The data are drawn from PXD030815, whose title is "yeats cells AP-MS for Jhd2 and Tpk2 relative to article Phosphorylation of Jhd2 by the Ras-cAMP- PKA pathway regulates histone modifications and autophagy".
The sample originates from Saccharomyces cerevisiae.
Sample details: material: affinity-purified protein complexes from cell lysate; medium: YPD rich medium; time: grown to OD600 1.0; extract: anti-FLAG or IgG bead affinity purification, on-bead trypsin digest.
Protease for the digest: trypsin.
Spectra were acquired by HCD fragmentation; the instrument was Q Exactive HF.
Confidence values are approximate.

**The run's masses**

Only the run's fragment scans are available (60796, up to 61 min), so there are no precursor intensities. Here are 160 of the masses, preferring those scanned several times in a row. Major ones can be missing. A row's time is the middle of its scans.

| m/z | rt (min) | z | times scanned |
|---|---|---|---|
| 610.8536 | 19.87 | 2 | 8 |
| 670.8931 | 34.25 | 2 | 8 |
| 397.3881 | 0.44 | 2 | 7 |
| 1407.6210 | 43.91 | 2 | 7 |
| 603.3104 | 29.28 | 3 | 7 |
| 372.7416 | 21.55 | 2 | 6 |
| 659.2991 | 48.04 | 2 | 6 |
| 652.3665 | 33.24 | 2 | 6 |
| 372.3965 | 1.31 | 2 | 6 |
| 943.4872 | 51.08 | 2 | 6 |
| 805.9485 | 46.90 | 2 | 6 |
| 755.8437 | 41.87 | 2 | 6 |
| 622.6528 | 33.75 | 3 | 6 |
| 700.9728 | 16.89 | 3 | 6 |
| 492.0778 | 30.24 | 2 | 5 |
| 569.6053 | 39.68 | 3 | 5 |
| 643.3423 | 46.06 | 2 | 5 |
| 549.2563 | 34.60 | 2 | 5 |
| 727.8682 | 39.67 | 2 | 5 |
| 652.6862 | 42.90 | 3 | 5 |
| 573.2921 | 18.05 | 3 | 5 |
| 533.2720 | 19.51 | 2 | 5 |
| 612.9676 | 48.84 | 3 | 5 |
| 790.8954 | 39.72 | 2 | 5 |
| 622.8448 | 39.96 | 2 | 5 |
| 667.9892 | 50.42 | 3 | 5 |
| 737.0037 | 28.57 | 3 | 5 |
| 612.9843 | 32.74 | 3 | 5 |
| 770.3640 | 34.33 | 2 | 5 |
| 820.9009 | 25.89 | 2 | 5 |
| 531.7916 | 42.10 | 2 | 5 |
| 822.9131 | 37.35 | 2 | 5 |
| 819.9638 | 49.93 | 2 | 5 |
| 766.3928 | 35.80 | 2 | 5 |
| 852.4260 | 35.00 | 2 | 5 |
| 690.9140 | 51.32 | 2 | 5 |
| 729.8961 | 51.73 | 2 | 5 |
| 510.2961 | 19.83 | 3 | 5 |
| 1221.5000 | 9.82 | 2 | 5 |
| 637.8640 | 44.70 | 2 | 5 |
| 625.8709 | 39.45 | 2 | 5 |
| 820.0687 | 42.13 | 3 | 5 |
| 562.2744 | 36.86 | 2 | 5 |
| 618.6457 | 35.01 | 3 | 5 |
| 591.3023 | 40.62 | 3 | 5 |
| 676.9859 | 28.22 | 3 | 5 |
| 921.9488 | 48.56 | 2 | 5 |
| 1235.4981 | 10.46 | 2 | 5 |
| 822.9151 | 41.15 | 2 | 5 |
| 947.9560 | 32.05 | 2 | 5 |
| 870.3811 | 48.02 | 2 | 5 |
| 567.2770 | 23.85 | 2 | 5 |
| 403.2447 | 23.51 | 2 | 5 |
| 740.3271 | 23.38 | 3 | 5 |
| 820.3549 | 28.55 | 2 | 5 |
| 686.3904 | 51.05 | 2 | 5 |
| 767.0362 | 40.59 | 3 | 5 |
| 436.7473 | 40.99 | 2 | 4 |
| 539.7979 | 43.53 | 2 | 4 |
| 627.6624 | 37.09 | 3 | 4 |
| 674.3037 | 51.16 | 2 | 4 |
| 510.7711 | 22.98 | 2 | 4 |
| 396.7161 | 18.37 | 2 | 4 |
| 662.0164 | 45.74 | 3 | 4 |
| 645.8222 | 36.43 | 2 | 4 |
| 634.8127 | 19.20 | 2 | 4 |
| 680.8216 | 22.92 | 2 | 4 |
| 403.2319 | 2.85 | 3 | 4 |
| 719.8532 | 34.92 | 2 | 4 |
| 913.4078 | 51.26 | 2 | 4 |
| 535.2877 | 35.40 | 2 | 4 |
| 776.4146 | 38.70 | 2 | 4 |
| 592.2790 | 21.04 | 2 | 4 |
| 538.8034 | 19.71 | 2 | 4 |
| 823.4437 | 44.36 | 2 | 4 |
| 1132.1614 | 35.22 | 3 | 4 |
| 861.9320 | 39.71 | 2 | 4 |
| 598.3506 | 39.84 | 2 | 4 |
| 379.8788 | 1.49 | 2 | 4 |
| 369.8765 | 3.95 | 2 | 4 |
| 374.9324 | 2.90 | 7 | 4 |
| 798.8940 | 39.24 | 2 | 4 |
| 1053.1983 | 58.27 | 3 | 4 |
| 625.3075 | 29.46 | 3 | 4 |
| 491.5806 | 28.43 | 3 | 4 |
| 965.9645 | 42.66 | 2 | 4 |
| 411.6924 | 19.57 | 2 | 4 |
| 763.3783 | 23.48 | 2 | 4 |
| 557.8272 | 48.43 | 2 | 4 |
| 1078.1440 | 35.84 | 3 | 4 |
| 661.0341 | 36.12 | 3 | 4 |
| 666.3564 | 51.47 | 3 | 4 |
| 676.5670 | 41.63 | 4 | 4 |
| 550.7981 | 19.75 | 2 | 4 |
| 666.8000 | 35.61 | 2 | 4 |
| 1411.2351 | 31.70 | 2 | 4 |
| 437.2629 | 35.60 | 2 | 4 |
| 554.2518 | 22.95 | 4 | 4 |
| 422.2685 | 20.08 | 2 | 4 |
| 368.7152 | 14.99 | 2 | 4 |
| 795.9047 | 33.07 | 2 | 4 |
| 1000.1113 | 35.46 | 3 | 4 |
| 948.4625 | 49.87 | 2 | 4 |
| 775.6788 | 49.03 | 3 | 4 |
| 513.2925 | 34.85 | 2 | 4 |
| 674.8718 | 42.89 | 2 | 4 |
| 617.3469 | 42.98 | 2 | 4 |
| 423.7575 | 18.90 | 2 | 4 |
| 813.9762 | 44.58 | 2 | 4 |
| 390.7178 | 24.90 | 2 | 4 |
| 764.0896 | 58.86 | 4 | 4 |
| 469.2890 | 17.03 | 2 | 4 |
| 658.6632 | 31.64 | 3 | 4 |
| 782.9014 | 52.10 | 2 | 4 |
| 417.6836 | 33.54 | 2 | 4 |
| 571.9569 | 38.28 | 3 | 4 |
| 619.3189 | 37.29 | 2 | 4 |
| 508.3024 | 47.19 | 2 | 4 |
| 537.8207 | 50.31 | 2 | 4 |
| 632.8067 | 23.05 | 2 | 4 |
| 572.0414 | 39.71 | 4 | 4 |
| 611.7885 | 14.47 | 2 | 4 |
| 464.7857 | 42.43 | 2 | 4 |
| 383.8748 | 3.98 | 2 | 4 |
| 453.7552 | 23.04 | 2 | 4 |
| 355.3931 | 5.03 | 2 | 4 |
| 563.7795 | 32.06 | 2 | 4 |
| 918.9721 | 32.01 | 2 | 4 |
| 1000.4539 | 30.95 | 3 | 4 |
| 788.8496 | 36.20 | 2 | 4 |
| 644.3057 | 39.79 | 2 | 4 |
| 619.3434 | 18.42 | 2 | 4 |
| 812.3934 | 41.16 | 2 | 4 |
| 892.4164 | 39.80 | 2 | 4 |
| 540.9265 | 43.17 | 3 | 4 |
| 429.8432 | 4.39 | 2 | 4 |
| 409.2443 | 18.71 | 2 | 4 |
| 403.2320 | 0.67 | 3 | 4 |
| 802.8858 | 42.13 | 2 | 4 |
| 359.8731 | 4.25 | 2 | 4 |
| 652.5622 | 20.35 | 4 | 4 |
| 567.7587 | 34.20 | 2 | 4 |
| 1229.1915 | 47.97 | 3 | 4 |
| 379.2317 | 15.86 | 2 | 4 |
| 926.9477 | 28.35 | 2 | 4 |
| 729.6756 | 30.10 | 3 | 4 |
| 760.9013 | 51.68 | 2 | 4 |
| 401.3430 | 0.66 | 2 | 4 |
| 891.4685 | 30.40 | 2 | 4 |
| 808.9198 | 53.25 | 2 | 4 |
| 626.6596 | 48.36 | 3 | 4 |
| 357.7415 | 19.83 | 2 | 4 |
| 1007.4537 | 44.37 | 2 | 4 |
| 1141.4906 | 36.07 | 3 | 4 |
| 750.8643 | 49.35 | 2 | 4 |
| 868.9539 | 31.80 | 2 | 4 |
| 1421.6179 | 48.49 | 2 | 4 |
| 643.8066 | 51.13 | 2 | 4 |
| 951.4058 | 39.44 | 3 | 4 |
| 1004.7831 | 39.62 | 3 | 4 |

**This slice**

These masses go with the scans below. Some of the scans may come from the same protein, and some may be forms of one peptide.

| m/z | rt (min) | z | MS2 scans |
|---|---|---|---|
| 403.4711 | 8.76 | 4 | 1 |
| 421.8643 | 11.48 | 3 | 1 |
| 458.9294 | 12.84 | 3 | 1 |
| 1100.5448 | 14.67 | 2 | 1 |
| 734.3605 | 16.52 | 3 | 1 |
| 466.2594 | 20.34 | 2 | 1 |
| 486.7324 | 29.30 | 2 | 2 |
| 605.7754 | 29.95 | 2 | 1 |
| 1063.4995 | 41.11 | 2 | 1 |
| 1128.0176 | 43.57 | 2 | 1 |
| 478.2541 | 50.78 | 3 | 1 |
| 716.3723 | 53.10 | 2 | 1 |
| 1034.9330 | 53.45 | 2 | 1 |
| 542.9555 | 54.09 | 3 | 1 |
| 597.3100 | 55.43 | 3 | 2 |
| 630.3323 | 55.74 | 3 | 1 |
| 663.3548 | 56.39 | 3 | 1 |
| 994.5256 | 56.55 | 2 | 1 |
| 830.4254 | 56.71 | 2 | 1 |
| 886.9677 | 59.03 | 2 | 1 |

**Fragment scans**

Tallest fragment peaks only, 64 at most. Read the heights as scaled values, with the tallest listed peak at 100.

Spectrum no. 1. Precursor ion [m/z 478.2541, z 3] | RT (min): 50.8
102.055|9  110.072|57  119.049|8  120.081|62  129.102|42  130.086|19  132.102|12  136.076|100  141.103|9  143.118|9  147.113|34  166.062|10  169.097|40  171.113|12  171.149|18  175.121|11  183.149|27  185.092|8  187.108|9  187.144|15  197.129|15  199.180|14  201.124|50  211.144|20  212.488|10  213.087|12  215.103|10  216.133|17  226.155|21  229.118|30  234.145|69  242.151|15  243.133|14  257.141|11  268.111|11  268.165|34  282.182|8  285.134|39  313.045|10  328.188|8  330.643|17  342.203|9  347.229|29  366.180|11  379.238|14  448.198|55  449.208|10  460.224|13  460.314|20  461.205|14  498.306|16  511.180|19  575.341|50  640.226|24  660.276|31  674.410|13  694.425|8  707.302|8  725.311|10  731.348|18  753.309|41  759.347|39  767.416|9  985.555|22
Annotation: [(136.076, "imm Y"), (234.145, "y2"), (120.081, "imm F"), (110.072, "imm H"), (448.198, "b3"), (201.124, "internal LS"), (575.341, "y5"), (129.102, "y1-H2O"), (285.134, "internal FH"), (759.347, "b6"), (147.113, "y1"), (660.276, "b5"), (229.118, "internal DL"), (347.229, "y3"), (985.555, "y9"), (460.314, "y4"), (130.086, "y1-NH3"), (731.348, "a6"), (216.133, "y2-H2O"), (330.643, "b5(2+)"), (674.410, "y6"), (213.087, "internal PD"), (257.141, "internal FH-CO"), (215.103, "internal DV"), (342.203, "internal DLL"), (187.108, "internal DV-CO"), (185.092, "internal PD-CO"), (328.188, "internal VDL")]
Peptide: YFHPDVVDLLSK
Confidence: confident, 99%
Lower-ranked matches: none

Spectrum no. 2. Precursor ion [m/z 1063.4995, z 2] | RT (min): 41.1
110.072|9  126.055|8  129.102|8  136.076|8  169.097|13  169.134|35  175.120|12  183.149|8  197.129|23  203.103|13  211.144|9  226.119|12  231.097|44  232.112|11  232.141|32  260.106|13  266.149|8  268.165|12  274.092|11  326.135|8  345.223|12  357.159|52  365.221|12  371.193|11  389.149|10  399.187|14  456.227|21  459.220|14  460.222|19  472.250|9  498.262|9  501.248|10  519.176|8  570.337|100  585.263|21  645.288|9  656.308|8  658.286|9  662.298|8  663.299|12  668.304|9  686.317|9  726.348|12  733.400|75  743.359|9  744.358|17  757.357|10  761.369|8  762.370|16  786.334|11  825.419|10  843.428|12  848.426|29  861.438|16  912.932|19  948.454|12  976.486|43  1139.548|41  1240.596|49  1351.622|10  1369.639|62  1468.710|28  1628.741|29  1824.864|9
Annotation: [(570.337, "y5"), (733.400, "y6"), (1369.639, "y11"), (357.159, "internal PVC(cam)"), (1240.596, "y10"), (231.097, "b2"), (976.486, "y8"), (1139.548, "y9"), (169.134, "internal PV-CO"), (232.141, "y2"), (1628.741, "y13"), (848.426, "y7"), (1468.710, "y12"), (197.129, "internal PV"), (456.227, "internal PVC(cam)V"), (912.932, "y15(2+)"), (399.187, "b4"), (203.103, "a2"), (169.097, "internal AP"), (260.106, "internal VC(cam)"), (948.454, "y16(2+)"), (175.120, "y1"), (345.223, "y3"), (226.119, "internal PQ"), (268.165, "internal APV"), (726.348, "y12-NH3(2+)"), (371.193, "a4"), (232.112, "internal VC(cam)-CO"), (1351.622, "y11-H2O"), (389.149, "internal C(cam)VE"), (757.357, "b7"), (686.317, "internal PVC(cam)VET"), (1824.864, "y15"), (498.262, "b5"), (658.286, "b6"), (136.076, "imm Y")]
Peptide: TEAPVC(cam)VETYQDYPQLGR
Confidence: confident, 99%
Lower-ranked matches: none

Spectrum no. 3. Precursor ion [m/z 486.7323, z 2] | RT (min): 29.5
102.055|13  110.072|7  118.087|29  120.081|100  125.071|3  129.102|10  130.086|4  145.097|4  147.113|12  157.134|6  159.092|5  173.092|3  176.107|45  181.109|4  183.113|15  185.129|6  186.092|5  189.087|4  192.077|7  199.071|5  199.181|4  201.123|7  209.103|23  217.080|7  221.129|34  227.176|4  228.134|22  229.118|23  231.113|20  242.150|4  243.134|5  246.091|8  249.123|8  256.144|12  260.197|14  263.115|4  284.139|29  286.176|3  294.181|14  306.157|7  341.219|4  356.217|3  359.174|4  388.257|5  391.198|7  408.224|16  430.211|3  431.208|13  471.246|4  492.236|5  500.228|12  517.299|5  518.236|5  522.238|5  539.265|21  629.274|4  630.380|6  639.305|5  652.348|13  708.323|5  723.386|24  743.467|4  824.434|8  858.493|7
Annotation: [(120.081, "imm F"), (118.087, "y1"), (229.118, "y2-H2O"), (209.103, "b2"), (431.208, "internal PWF"), (102.055, "imm E"), (306.157, "b3"), (110.072, "imm H"), (159.092, "imm W"), (708.323, "b6-H2O"), (518.236, "internal PWFS"), (492.236, "b4"), (639.305, "b5"), (181.109, "a2")]
Peptide: AHPWFSEV
Confidence: fairly confident, 95%
Lower-ranked matches: none

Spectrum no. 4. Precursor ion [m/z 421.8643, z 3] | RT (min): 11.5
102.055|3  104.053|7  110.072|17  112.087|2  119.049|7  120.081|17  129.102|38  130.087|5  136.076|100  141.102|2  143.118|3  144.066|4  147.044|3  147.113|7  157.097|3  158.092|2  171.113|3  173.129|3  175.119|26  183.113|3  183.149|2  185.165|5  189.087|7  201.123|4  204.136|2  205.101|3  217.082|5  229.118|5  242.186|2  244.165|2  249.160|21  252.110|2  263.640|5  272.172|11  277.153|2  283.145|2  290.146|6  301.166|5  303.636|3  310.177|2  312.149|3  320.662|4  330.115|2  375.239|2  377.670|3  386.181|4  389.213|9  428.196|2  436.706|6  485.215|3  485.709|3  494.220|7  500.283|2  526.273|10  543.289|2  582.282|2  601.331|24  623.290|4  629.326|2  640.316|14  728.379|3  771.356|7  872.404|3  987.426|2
Annotation: [(136.076, "imm Y"), (175.119, "y1"), (249.160, "a2"), (110.072, "imm H"), (640.316, "y5"), (526.273, "y4"), (389.213, "y3"), (494.220, "y8(2+)"), (104.053, "imm M"), (771.356, "y6"), (189.087, "internal DT-CO"), (436.706, "y7(2+)"), (290.146, "y2"), (217.082, "internal DT"), (263.640, "y4(2+)"), (229.118, "internal LD"), (201.123, "internal LD-CO"), (320.662, "y5(2+)"), (386.181, "y6(2+)"), (623.290, "y5-NH3"), (485.215, "y8-H2O(2+)"), (872.404, "y7"), (485.709, "y8-NH3(2+)"), (377.670, "y6-NH3(2+)"), (312.149, "y5-NH3(2+)"), (112.087, "imm R-NH3"), (987.426, "y8"), (428.196, "y7-NH3(2+)"), (158.092, "y1-NH3"), (277.153, "b2"), (252.110, "internal NH")]
Peptide: YLDTMNHVDR
Confidence: confident, 99%
Lower-ranked matches: none

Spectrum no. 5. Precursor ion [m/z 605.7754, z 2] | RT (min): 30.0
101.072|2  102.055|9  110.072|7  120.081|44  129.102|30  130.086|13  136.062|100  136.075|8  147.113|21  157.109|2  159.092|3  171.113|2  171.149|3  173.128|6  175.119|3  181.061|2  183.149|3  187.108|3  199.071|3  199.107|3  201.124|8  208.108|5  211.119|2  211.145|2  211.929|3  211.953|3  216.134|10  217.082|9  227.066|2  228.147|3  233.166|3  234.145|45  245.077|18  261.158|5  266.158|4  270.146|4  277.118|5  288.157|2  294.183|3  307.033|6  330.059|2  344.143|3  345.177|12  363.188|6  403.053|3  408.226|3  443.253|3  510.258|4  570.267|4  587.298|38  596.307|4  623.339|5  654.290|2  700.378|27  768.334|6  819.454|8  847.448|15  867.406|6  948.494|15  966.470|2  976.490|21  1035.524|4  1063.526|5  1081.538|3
Annotation: [(120.081, "imm F"), (129.102, "y1-H2O"), (147.113, "y1"), (245.077, "b2"), (130.086, "y1-NH3"), (102.055, "imm E"), (217.082, "a2"), (867.406, "y8"), (768.334, "y7"), (261.158, "y3"), (344.143, "b3"), (187.108, "y2-NH3"), (408.226, "y4"), (654.290, "y6"), (966.470, "y9"), (227.066, "b2-H2O")]
Peptide: DEVVNDMFGGK
Confidence: confident, 99%
Lower-ranked matches: none

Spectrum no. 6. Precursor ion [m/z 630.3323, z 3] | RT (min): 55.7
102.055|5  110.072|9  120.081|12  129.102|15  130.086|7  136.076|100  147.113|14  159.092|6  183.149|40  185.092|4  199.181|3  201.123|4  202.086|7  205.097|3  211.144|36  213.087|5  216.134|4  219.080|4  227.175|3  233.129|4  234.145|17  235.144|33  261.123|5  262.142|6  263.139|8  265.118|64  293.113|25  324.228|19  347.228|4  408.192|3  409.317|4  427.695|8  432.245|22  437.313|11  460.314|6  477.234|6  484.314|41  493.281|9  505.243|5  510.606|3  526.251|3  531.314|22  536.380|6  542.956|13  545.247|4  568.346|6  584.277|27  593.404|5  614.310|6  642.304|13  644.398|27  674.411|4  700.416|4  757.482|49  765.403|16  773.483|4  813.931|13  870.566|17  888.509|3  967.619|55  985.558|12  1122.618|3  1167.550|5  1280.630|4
Relative to scan 1, this peptide measures about 456.23 Da heavier. The peaks in common include that scan's y1, y2, y3, y4, y6 and y9.
Annotation: [(136.076, "imm Y"), (235.144, "a2"), (234.145, "y2"), (765.403, "y13(2+)"), (129.102, "y1-H2O"), (147.113, "y1"), (813.931, "y14(2+)"), (642.304, "internal PPYFH"), (542.956, "y14(3+)"), (985.558, "y9"), (120.081, "imm F"), (110.072, "imm H"), (493.281, "y9(2+)"), (263.139, "b2"), (130.086, "y1-NH3"), (460.314, "y4"), (505.243, "internal PPYF"), (545.247, "internal PYFH"), (674.411, "y6"), (216.134, "y2-H2O"), (347.228, "y3"), (773.483, "y7"), (888.509, "y8"), (526.251, "internal PDVVD"), (408.192, "internal PYF"), (510.606, "y13(3+)"), (1122.618, "y10")]
Peptide: VYPPYFHPDVVDLLSK
Confidence: confident, 99%
Lower-ranked matches: none

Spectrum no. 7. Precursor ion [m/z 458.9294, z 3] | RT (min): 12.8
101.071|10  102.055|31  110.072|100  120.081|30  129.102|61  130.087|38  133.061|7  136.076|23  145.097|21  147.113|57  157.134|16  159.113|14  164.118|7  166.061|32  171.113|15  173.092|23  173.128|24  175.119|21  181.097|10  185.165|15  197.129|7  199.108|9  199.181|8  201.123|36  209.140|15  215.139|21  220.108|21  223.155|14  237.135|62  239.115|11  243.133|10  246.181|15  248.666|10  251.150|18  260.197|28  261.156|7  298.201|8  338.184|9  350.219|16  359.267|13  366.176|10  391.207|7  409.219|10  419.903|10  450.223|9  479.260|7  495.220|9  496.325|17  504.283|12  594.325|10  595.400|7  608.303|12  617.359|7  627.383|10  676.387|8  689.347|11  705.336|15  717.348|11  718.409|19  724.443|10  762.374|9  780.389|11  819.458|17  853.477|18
Annotation: [(110.072, "imm H"), (237.135, "b2"), (129.102, "y1-H2O"), (147.113, "y1"), (130.087, "y1-NH3"), (102.055, "imm E"), (853.477, "y7"), (496.325, "y4"), (350.219, "internal VHI"), (209.140, "a2"), (246.181, "y2"), (359.267, "y3"), (780.389, "b7"), (724.443, "y6"), (366.176, "internal EVH"), (248.666, "y4(2+)"), (409.219, "b4"), (762.374, "b7-H2O"), (495.220, "internal EEVH"), (338.184, "b3"), (298.201, "y5(2+)"), (479.260, "internal EVHI"), (391.207, "b4-H2O"), (595.400, "y5")]
Peptide: VHTAIEEVHIVK
Confidence: confident, 99%
Lower-ranked matches: none

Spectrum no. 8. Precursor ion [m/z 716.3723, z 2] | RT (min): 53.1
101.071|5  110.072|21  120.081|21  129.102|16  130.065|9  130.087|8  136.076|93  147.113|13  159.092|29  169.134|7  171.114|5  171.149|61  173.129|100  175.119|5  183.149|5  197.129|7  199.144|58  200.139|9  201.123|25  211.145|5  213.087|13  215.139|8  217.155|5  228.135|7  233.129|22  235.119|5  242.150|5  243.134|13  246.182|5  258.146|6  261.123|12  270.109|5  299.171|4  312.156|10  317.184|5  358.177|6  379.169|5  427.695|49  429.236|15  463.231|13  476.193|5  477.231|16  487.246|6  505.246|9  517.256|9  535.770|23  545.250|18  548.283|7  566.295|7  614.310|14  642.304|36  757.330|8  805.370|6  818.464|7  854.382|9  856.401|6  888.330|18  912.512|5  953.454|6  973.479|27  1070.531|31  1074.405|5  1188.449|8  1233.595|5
Annotation: [(136.076, "imm Y"), (171.149, "a2"), (199.144, "b2"), (642.304, "internal PPYFH"), (1070.531, "y9"), (973.479, "y8"), (535.770, "y9(2+)"), (120.081, "imm F"), (110.072, "imm H"), (545.250, "internal PYFH"), (429.236, "y4"), (312.156, "internal PDV"), (505.246, "internal PPYF"), (757.330, "internal PYFHPD"), (566.295, "y5"), (548.283, "y5-H2O"), (358.177, "internal YPP"), (487.246, "y8(2+)"), (1233.595, "y10"), (217.155, "y2")]
Peptide: VVYPPYFHPDVV
Confidence: confident, 99%
Lower-ranked matches: none

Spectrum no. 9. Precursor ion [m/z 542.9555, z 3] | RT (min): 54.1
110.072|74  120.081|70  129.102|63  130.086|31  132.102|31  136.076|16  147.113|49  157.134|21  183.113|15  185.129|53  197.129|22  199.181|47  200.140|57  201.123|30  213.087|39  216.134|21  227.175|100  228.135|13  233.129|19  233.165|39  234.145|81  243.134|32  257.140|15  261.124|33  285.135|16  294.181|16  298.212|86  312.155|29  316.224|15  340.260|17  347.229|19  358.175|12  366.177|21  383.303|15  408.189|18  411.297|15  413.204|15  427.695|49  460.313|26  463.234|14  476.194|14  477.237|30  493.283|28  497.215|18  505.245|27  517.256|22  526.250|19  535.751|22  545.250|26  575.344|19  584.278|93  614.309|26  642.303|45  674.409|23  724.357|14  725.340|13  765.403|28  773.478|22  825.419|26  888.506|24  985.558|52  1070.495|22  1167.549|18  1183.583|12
Against scan 1, the neutral mass is about 194.10 Da heavier. The peaks in common include that scan's y1, y2, y3, y4, y5, y6 and y9. Shifted by that mass, divided by the ion's charge: that scan's b3 to 642.303 (b5 here), b5(2+) to 427.695 (b7(2+) here).
Annotation: [(227.175, "internal LL"), (584.278, "b10(2+)"), (234.145, "y2"), (110.072, "imm H"), (120.081, "imm F"), (129.102, "y1-H2O"), (985.558, "y9"), (427.695, "b7(2+)"), (147.113, "y1"), (199.181, "internal LL-CO"), (642.303, "b5"), (213.087, "internal PD"), (261.124, "internal PY"), (130.086, "y1-NH3"), (201.123, "internal LS"), (312.155, "internal PDV"), (765.403, "y13(2+)"), (493.283, "y9(2+)"), (505.245, "b4"), (614.309, "a5"), (545.250, "internal PYFH"), (460.313, "y4"), (888.506, "y8"), (674.409, "y6"), (773.478, "y7"), (216.134, "y2-H2O"), (526.250, "internal PDVVD"), (347.229, "y3"), (233.129, "internal PY-CO"), (575.344, "y5"), (497.215, "internal FHPD"), (408.189, "internal PYF"), (1167.549, "b10"), (136.076, "imm Y"), (285.135, "internal FH"), (183.113, "internal LS-H2O"), (257.140, "internal FH-CO"), (358.175, "b3")]
Peptide: PPYFHPDVVDLLSK
Confidence: confident, 99%
Lower-ranked matches: none

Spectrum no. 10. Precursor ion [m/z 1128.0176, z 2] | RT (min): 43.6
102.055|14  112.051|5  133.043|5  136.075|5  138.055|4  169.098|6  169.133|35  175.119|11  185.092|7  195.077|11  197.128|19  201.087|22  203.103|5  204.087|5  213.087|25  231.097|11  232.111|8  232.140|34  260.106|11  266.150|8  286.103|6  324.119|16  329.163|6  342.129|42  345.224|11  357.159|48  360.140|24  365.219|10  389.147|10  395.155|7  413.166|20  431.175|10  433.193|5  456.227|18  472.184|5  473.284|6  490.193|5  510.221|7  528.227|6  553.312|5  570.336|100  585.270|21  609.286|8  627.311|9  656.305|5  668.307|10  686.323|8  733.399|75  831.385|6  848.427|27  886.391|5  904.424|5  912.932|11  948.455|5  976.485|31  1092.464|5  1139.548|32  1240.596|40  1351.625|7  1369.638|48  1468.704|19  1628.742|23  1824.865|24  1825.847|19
Compared with scan 2, the neutral mass is about 129.04 Da heavier. Shared peaks include that scan's y9, y10, y11, y12, y13, y15, y15(2+) and y16(2+). Shifted by that mass: scan 2's b2 to 360.140 (b3 here), b4 to 528.227 (b5 here), b7 to 886.391 (b8 here).
Annotation: [(570.336, "y5"), (733.399, "y6"), (357.159, "internal PVC(cam)"), (1369.638, "y11"), (342.129, "b3-H2O"), (1240.596, "y10"), (169.133, "internal PV-CO"), (232.140, "y2"), (1139.548, "y9"), (976.485, "y8"), (848.427, "y7"), (213.087, "b2-H2O"), (360.140, "b3"), (1824.865, "y15"), (1628.742, "y13"), (201.087, "internal EA"), (585.270, "internal PVC(cam)VE"), (413.166, "b4-H2O"), (1468.704, "y12"), (197.128, "internal PV"), (456.227, "internal PVC(cam)V"), (102.055, "a1"), (345.224, "y3"), (231.097, "b2"), (260.106, "internal VC(cam)"), (175.119, "y1"), (912.932, "y15(2+)"), (431.175, "b4"), (389.147, "internal C(cam)VE"), (232.111, "internal VC(cam)-CO"), (609.286, "b6-H2O"), (510.221, "b5-H2O"), (1351.625, "y11-H2O"), (473.284, "y4"), (169.098, "internal AP"), (528.227, "b5"), (133.043, "imm C(cam)"), (948.455, "y16(2+)"), (136.075, "imm Y"), (553.312, "y5-NH3"), (490.193, "internal C(cam)VET"), (886.391, "b8"), (203.103, "a2"), (904.424, "y15-NH3(2+)")]
Peptide: ETEAPVC(cam)VETYQDYPQLGR
Confidence: confident, 99%
Lower-ranked matches: none

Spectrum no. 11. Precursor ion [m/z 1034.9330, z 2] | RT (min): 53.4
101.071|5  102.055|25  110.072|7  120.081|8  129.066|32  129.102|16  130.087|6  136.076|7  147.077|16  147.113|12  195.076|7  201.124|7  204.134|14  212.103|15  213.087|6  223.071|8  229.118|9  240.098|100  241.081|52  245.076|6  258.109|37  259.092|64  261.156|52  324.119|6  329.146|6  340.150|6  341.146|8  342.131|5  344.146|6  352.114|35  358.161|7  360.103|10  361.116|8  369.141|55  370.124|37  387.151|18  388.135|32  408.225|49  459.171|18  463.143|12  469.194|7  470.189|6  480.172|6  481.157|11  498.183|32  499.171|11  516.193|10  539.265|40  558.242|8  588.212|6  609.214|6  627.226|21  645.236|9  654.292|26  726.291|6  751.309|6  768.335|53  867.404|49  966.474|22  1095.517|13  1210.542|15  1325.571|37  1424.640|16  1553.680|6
Relative to scan 5, this peptide measures about 858.32 Da heavier. Recurring here: that scan's y1, y3, y4, y6, y7, y8 and y9.
Annotation: [(240.098, "b2-H2O"), (259.092, "internal EE"), (369.141, "b3-H2O"), (768.335, "y7"), (241.081, "b2-NH3"), (261.156, "y3"), (408.225, "y4"), (867.404, "y8"), (539.265, "y5"), (258.109, "b2"), (370.124, "b3-NH3"), (1325.571, "y12"), (498.183, "b4-H2O"), (388.135, "internal EEE"), (654.292, "y6"), (102.055, "a1"), (966.474, "y9"), (627.226, "b5-H2O"), (459.171, "internal EVDD"), (387.151, "b3"), (129.102, "y1-H2O"), (1424.640, "y13"), (1210.542, "y11"), (204.134, "y2"), (1095.517, "y10"), (147.113, "y1"), (499.171, "b4-NH3"), (516.193, "b4"), (360.103, "internal DDE"), (645.236, "b5"), (229.118, "internal EV"), (120.081, "imm F"), (361.116, "internal NDM"), (358.161, "internal EEV"), (201.124, "internal EV-CO"), (726.291, "b6-H2O"), (344.146, "internal EVD"), (130.087, "y1-NH3"), (1553.680, "y14"), (751.309, "y7-NH3"), (329.146, "internal VND"), (340.150, "internal EEV-H2O"), (245.076, "internal DE"), (101.071, "imm Q")]
Peptide: EQEEEVDDEVVNDMFGGK
Confidence: confident, 99%
Lower-ranked matches: none

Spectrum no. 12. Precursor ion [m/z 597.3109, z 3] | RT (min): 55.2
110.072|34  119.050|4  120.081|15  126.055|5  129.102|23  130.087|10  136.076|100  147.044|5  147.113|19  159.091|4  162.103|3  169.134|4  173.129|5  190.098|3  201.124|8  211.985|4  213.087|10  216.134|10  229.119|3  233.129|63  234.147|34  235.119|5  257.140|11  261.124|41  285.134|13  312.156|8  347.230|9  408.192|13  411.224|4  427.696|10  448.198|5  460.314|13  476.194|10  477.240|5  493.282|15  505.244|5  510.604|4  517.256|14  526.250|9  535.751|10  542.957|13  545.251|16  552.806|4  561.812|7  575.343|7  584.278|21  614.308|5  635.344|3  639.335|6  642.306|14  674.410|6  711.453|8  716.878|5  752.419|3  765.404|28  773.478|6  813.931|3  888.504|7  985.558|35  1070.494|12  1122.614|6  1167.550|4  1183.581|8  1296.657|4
Relative to scan 6, this peptide measures about 99.06 Da lighter. The peaks in common include scan 6's y8, y9, y9(2+), y10, y13(2+), y13(3+), y14(2+) and y14(3+).
Annotation: [(136.076, "imm Y"), (233.129, "a2"), (261.124, "b2"), (985.558, "y9"), (234.147, "y2"), (110.072, "imm H"), (765.404, "y13(2+)"), (129.102, "y1-H2O"), (147.113, "y1"), (545.251, "internal PYFH"), (493.282, "y9(2+)"), (120.081, "imm F"), (642.306, "internal PPYFH"), (542.957, "y14(3+)"), (285.134, "internal FH"), (408.192, "internal PYF"), (460.314, "y4"), (257.140, "internal FH-CO"), (130.087, "y1-NH3"), (216.134, "y2-H2O"), (213.087, "internal PD"), (526.250, "internal PDVVD"), (347.230, "y3"), (201.124, "internal LS"), (312.156, "internal PDV"), (575.343, "y5"), (561.812, "y10(2+)"), (888.504, "y8"), (674.410, "y6"), (773.478, "y7"), (639.335, "internal PDVVDL"), (1122.614, "y10"), (716.878, "y12(2+)"), (448.198, "internal YFH"), (173.129, "internal LS-CO"), (235.119, "internal HP"), (505.244, "internal PPYF"), (510.604, "y13(3+)"), (411.224, "internal PDVV"), (552.806, "y10-H2O(2+)"), (635.344, "y11(2+)"), (813.931, "y14(2+)"), (229.119, "internal DL")]
Peptide: YPPYFHPDVVDLLSK
Confidence: confident, 99%
Lower-ranked matches: none

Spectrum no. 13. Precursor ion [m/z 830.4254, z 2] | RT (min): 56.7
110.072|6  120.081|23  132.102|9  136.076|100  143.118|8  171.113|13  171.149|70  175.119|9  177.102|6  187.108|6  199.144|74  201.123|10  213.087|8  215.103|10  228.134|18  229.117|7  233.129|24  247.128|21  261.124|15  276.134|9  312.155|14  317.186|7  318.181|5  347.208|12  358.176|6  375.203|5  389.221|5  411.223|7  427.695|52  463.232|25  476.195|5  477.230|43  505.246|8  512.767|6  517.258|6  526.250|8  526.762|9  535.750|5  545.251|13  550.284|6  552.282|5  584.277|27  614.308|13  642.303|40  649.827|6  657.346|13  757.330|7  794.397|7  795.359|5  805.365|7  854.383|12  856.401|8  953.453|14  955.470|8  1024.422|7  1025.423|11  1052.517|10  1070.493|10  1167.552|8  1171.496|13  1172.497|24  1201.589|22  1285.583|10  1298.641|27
Compared with scan 8, this peptide measures about 228.11 Da heavier. Shared peaks include that scan's b2. Moved by the same mass, divided by the ion's charge: scan 8's y4 to 657.346 (y6 here), y8 to 1201.589 (y10 here), y9 to 1298.641 (y11 here), y9(2+) to 649.827 (y11(2+) here).
Annotation: [(136.076, "imm Y"), (199.144, "b2"), (171.149, "a2"), (642.303, "internal PPYFH"), (1298.641, "y11"), (120.081, "imm F"), (1201.589, "y10"), (247.128, "y2"), (312.155, "internal PDV"), (545.251, "internal PYFH"), (657.346, "y6"), (132.102, "y1"), (505.246, "internal PPYF"), (526.250, "internal PDVVD"), (411.223, "internal PDVV"), (229.117, "y2-H2O"), (757.330, "internal PYFHPD"), (649.827, "y11(2+)"), (358.176, "internal YPP"), (110.072, "imm H")]
Peptide: VVYPPYFHPDVVDL
Confidence: confident, 99%
Lower-ranked matches: none

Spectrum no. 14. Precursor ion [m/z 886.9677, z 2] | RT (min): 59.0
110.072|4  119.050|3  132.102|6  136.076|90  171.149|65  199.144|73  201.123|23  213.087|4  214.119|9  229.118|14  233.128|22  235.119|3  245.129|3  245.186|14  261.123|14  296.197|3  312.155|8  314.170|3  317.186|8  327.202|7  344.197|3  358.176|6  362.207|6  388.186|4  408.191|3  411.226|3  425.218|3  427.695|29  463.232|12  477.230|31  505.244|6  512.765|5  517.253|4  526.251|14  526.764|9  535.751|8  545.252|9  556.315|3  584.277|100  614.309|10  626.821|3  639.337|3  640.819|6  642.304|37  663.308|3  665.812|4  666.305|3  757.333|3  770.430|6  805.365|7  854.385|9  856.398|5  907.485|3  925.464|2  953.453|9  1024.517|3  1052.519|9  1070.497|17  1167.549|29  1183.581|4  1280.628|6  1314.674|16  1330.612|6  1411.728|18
Compared with scan 13, the neutral mass is about 113.08 Da heavier. Recurring here: that scan's b2 and y1. Moved by the same mass: that scan's y6 to 770.430 (y7 here), y11 to 1411.728 (y12 here).
Annotation: [(136.076, "imm Y"), (199.144, "b2"), (171.149, "a2"), (642.304, "internal PPYFH"), (1411.728, "y12"), (245.186, "y2"), (526.251, "internal PDVVD"), (545.252, "internal PYFH"), (312.155, "internal PDV"), (770.430, "y7"), (505.244, "internal PPYF"), (358.176, "internal YPP"), (132.102, "y1"), (362.207, "b3"), (110.072, "imm H"), (757.333, "internal PYFHPD"), (639.337, "internal PDVVDL"), (907.485, "y8"), (556.315, "b5"), (411.226, "internal PDVV"), (408.191, "internal PYF"), (344.197, "b3-H2O"), (314.170, "internal DVV")]
Peptide: VVYPPYFHPDVVDLL
Confidence: confident, 99%
Lower-ranked matches: none

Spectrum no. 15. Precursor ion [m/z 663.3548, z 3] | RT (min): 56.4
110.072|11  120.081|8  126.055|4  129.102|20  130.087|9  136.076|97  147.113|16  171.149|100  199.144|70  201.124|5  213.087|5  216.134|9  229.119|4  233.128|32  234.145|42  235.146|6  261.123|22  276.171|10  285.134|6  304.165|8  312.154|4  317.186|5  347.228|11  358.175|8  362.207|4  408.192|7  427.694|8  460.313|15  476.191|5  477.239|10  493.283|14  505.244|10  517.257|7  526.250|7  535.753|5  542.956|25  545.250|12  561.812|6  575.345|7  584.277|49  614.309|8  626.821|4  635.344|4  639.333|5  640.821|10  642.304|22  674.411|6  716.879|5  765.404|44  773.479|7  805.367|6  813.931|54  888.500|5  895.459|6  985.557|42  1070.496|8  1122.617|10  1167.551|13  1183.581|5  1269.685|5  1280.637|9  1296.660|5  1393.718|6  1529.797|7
Relative to scan 6, this peptide measures about 99.07 Da heavier. Shared peaks include scan 6's y7, y8, y9, y9(2+), y10, y13(2+), y14(2+) and y14(3+). Shifted by that mass: scan 6's b2 to 362.207 (b3 here).
Annotation: [(171.149, "a2"), (136.076, "imm Y"), (199.144, "b2"), (813.931, "y14(2+)"), (765.404, "y13(2+)"), (985.557, "y9"), (234.145, "y2"), (233.128, "internal YP-CO"), (542.956, "y14(3+)"), (261.123, "internal YP"), (642.304, "internal PPYFH"), (129.102, "y1-H2O"), (147.113, "y1"), (460.313, "y4"), (493.283, "y9(2+)"), (545.250, "internal PYFH"), (110.072, "imm H"), (347.228, "y3"), (1122.617, "y10"), (505.244, "internal PPYF"), (216.134, "y2-H2O"), (130.087, "y1-NH3"), (358.175, "internal YPP"), (120.081, "imm F"), (773.479, "y7"), (408.192, "internal PYF"), (526.250, "internal PDVVD"), (1529.797, "y13"), (575.345, "y5"), (561.812, "y10(2+)"), (285.134, "internal FH"), (674.411, "y6"), (895.459, "y15(2+)"), (1269.685, "y11"), (888.500, "y8"), (201.124, "internal LS"), (213.087, "internal PD"), (716.879, "y12(2+)"), (639.333, "internal PDVVDL"), (362.207, "b3"), (635.344, "y11(2+)"), (312.154, "internal PDV"), (229.119, "internal DL")]
Peptide: VVYPPYFHPDVVDLLSK
Confidence: confident, 99%
Lower-ranked matches: none

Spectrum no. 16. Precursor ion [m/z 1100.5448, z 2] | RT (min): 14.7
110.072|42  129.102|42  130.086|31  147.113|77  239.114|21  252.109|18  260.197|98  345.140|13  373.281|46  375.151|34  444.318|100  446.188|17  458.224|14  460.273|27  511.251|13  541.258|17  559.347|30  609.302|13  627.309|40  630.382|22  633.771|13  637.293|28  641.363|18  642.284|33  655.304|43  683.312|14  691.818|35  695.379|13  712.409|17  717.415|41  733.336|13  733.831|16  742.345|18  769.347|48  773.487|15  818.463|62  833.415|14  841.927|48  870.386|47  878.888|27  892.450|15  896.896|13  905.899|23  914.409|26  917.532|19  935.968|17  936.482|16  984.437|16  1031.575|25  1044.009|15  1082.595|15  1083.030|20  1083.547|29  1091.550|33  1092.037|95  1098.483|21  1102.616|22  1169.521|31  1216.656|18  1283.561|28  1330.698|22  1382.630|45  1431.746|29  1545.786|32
Annotation: [(444.318, "y4"), (260.197, "y2"), (1092.037, "precursor-NH3(2+)"), (147.113, "y1"), (818.463, "y8"), (841.927, "y16(2+)"), (769.347, "b7"), (373.281, "y3"), (1382.630, "b13"), (655.304, "b6"), (129.102, "y1-H2O"), (110.072, "imm H"), (717.415, "y7"), (627.309, "a6"), (691.818, "b13(2+)"), (375.151, "internal TSAD"), (1091.550, "precursor-H2O(2+)"), (642.284, "b12(2+)"), (1545.786, "y15"), (1169.521, "b11"), (130.086, "y1-NH3"), (559.347, "y5"), (1431.746, "y14"), (1283.561, "b12"), (637.293, "b6-H2O"), (878.888, "b17(2+)"), (914.409, "b18(2+)"), (1031.575, "y10"), (905.899, "b18-NH3(2+)"), (630.382, "y6"), (1102.616, "y11"), (1330.698, "y13"), (1098.483, "b10"), (239.114, "internal TH"), (917.532, "y9"), (742.345, "b14(2+)"), (252.109, "internal HN"), (1216.656, "y12"), (935.968, "y18(2+)"), (984.437, "b9"), (733.831, "b14-NH3(2+)"), (892.450, "y17(2+)"), (1044.009, "y20(2+)"), (833.415, "y16-NH3(2+)"), (683.312, "b13-NH3(2+)"), (345.140, "internal SADA"), (633.771, "b12-NH3(2+)"), (733.336, "b14-H2O(2+)")]
Peptide: ISESTHNTNNANVTSADALIK
Confidence: confident, 99%
Lower-ranked matches: none

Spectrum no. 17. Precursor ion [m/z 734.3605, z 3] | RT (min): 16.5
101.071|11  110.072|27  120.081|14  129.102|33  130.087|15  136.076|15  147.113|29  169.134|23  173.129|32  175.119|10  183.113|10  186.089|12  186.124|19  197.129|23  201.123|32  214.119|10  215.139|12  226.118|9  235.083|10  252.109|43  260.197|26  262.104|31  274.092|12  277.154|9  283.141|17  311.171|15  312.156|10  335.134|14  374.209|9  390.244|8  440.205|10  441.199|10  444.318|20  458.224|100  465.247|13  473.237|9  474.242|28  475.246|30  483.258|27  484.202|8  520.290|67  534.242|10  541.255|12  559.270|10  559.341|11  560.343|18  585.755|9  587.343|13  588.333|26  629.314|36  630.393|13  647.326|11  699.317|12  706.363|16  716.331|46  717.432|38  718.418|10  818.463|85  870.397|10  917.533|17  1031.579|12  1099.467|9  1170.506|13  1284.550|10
Against scan 16, the neutral mass is about 0.98 Da heavier. Recurring here: that scan's y1, y2, y4, y5, y8, y9 and y10. Shifted by that mass: that scan's b10 to 1099.467, b11 to 1170.506, b12 to 1284.550.
Annotation: [(818.463, "y8"), (129.102, "y1-H2O"), (201.123, "b2"), (173.129, "a2"), (147.113, "y1"), (110.072, "imm H"), (260.197, "y2"), (444.318, "y4"), (917.533, "y9"), (130.087, "y1-NH3"), (1170.506, "b11"), (1031.579, "y10"), (559.341, "y5"), (312.156, "b3-H2O"), (870.397, "b8"), (1284.550, "b12"), (183.113, "b2-H2O"), (585.755, "b11(2+)"), (1099.467, "b10")]
Peptide: ISESTHNTN(deam)NANVTSADALIK
Confidence: tentative, 50%
Lower-ranked matches: ISESTHNTNN(deam)ANVTSADALIK (tentative, 45%)

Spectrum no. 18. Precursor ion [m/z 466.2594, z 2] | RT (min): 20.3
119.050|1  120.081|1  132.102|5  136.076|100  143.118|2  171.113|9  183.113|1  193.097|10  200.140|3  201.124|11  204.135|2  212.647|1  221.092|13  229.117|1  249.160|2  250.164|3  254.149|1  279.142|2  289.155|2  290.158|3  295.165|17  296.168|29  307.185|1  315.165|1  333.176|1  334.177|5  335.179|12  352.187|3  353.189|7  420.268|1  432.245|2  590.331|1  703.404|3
Annotation: [(201.124, "a2"), (703.404, "y7"), (204.135, "y2"), (432.245, "y4"), (229.117, "b2"), (333.176, "y3"), (315.165, "y3-H2O")]
Peptide: DLGTIVEGK
Confidence: fairly confident, 90%
Lower-ranked matches: none

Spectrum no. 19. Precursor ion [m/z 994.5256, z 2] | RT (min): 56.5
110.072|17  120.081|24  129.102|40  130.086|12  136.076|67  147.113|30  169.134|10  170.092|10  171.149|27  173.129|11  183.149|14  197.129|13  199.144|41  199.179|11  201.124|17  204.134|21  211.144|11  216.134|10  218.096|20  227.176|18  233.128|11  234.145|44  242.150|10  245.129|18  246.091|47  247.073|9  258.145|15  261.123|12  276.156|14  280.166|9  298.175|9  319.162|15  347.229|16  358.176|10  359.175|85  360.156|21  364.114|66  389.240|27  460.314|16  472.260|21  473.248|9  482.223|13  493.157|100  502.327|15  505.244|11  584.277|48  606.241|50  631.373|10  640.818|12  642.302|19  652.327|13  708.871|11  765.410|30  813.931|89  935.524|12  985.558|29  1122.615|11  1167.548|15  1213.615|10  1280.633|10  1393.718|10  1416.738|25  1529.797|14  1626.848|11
Same neutral mass as scan 15, in a different charge state and at about the same time. Recurring here: that scan's y2, y3, y4, y9, y10, y13, y13(2+) and y14(2+).
Annotation: [(813.931, "y14(2+)"), (136.076, "imm Y"), (234.145, "y2"), (199.144, "b2"), (129.102, "y1-H2O"), (147.113, "y1"), (765.410, "y13(2+)"), (985.558, "y9"), (171.149, "a2"), (120.081, "imm F"), (642.302, "internal PPYFH"), (110.072, "imm H"), (347.229, "y3"), (460.314, "y4"), (1529.797, "y13"), (130.086, "y1-NH3"), (505.244, "internal PPYF"), (1122.615, "y10"), (1626.848, "y14"), (358.176, "internal YPP"), (216.134, "y2-H2O")]
Peptide: VVYPPYFHPDVVDLLSK
Confidence: confident, 99%
Lower-ranked matches: none

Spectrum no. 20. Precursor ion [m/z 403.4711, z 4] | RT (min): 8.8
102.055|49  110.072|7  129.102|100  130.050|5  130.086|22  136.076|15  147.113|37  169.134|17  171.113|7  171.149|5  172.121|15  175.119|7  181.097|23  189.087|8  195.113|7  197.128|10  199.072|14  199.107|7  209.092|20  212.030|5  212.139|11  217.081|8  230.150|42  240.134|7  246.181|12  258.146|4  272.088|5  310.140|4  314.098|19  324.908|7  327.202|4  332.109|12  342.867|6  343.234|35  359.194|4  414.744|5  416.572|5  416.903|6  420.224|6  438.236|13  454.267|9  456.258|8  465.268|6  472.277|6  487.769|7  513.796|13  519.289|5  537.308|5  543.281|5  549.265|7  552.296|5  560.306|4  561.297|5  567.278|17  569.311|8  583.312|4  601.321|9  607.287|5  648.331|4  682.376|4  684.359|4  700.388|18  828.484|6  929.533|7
Annotation: [(129.102, "y1-H2O"), (102.055, "a1"), (230.150, "internal TK"), (147.113, "y1"), (343.234, "y3"), (130.086, "y1-NH3"), (209.092, "b2-H2O"), (700.388, "y6"), (169.134, "internal PV-CO"), (567.278, "b5-H2O"), (172.121, "y3(2+)"), (513.796, "y9(2+)"), (438.236, "b4-H2O"), (246.181, "y2"), (212.139, "internal TK-H2O"), (197.128, "internal PV"), (454.267, "y4-H2O"), (601.321, "y5"), (569.311, "y10-H2O(2+)"), (240.134, "internal KE-H2O"), (929.533, "y8"), (199.107, "a2"), (828.484, "y7"), (342.867, "y9(3+)"), (465.268, "y8(2+)"), (472.277, "y4"), (414.744, "y7(2+)"), (561.297, "b10-H2O(2+)"), (684.359, "internal PTKVEE"), (359.194, "internal TKE"), (258.146, "internal KE"), (310.140, "b3-H2O"), (583.312, "y5-H2O"), (327.202, "internal PTK"), (682.376, "y6-H2O")]
Peptide: EPTKEPTKVEEPVK
Confidence: confident, 99%
Lower-ranked matches: none

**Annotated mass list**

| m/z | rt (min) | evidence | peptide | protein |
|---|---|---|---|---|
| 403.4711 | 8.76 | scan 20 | EPTKEPTKVEEPVK | SUP35 |
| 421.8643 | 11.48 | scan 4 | YLDTMNHVDR | SUP35 |
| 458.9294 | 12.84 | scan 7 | VHTAIEEVHIVK | SUP35 |
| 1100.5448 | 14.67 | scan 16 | ISESTHNTNNANVTSADALIK | SUP35 |
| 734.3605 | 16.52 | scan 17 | ISESTHNTN(deam)NANVTSADALIK (site uncertain) | SUP35 |
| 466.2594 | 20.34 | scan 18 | DLGTIVEGK | SUP35 |
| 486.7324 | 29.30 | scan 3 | AHPWFSEV | TPK2 |
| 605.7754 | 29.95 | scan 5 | DEVVNDMFGGK | SUP35 |
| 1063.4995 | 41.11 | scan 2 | TEAPVC(cam)VETYQDYPQLGR | SUP35 |
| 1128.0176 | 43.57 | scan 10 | ETEAPVC(cam)VETYQDYPQLGR | SUP35 |
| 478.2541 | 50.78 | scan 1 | YFHPDVVDLLSK | TPK2 |
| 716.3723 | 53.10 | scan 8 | VVYPPYFHPDVV | TPK2 |
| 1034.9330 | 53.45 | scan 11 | EQEEEVDDEVVNDMFGGK | SUP35 |
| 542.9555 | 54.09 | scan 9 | PPYFHPDVVDLLSK | TPK2 |
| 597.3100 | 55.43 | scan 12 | YPPYFHPDVVDLLSK | TPK2 |
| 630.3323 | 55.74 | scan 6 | VYPPYFHPDVVDLLSK | TPK2 |
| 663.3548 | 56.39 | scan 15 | VVYPPYFHPDVVDLLSK | TPK2 |
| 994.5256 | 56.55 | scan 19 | VVYPPYFHPDVVDLLSK | TPK2 |
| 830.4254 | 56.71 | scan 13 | VVYPPYFHPDVVDL | TPK2 |
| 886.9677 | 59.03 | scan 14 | VVYPPYFHPDVVDLL | TPK2 |

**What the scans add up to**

- Scans 1, 3, 6, 8, 9, 12, 13, 14, 15 and 19: 9 peptides of cAMP-dependent protein kinase type 2 (TPK2, P06245). These scans cover residues 282-298 and 320-327 of its 380 residues.
- Scans 2, 4, 5, 7, 10, 11, 16, 17, 18 and 20: 9 peptides of Eukaryotic peptide chain release factor GTP-binding subunit (SUP35, P05453). These scans cover residues 181-194, 220-258, 475-484, 500-508, 605-616 and 647-665 of its 685 residues.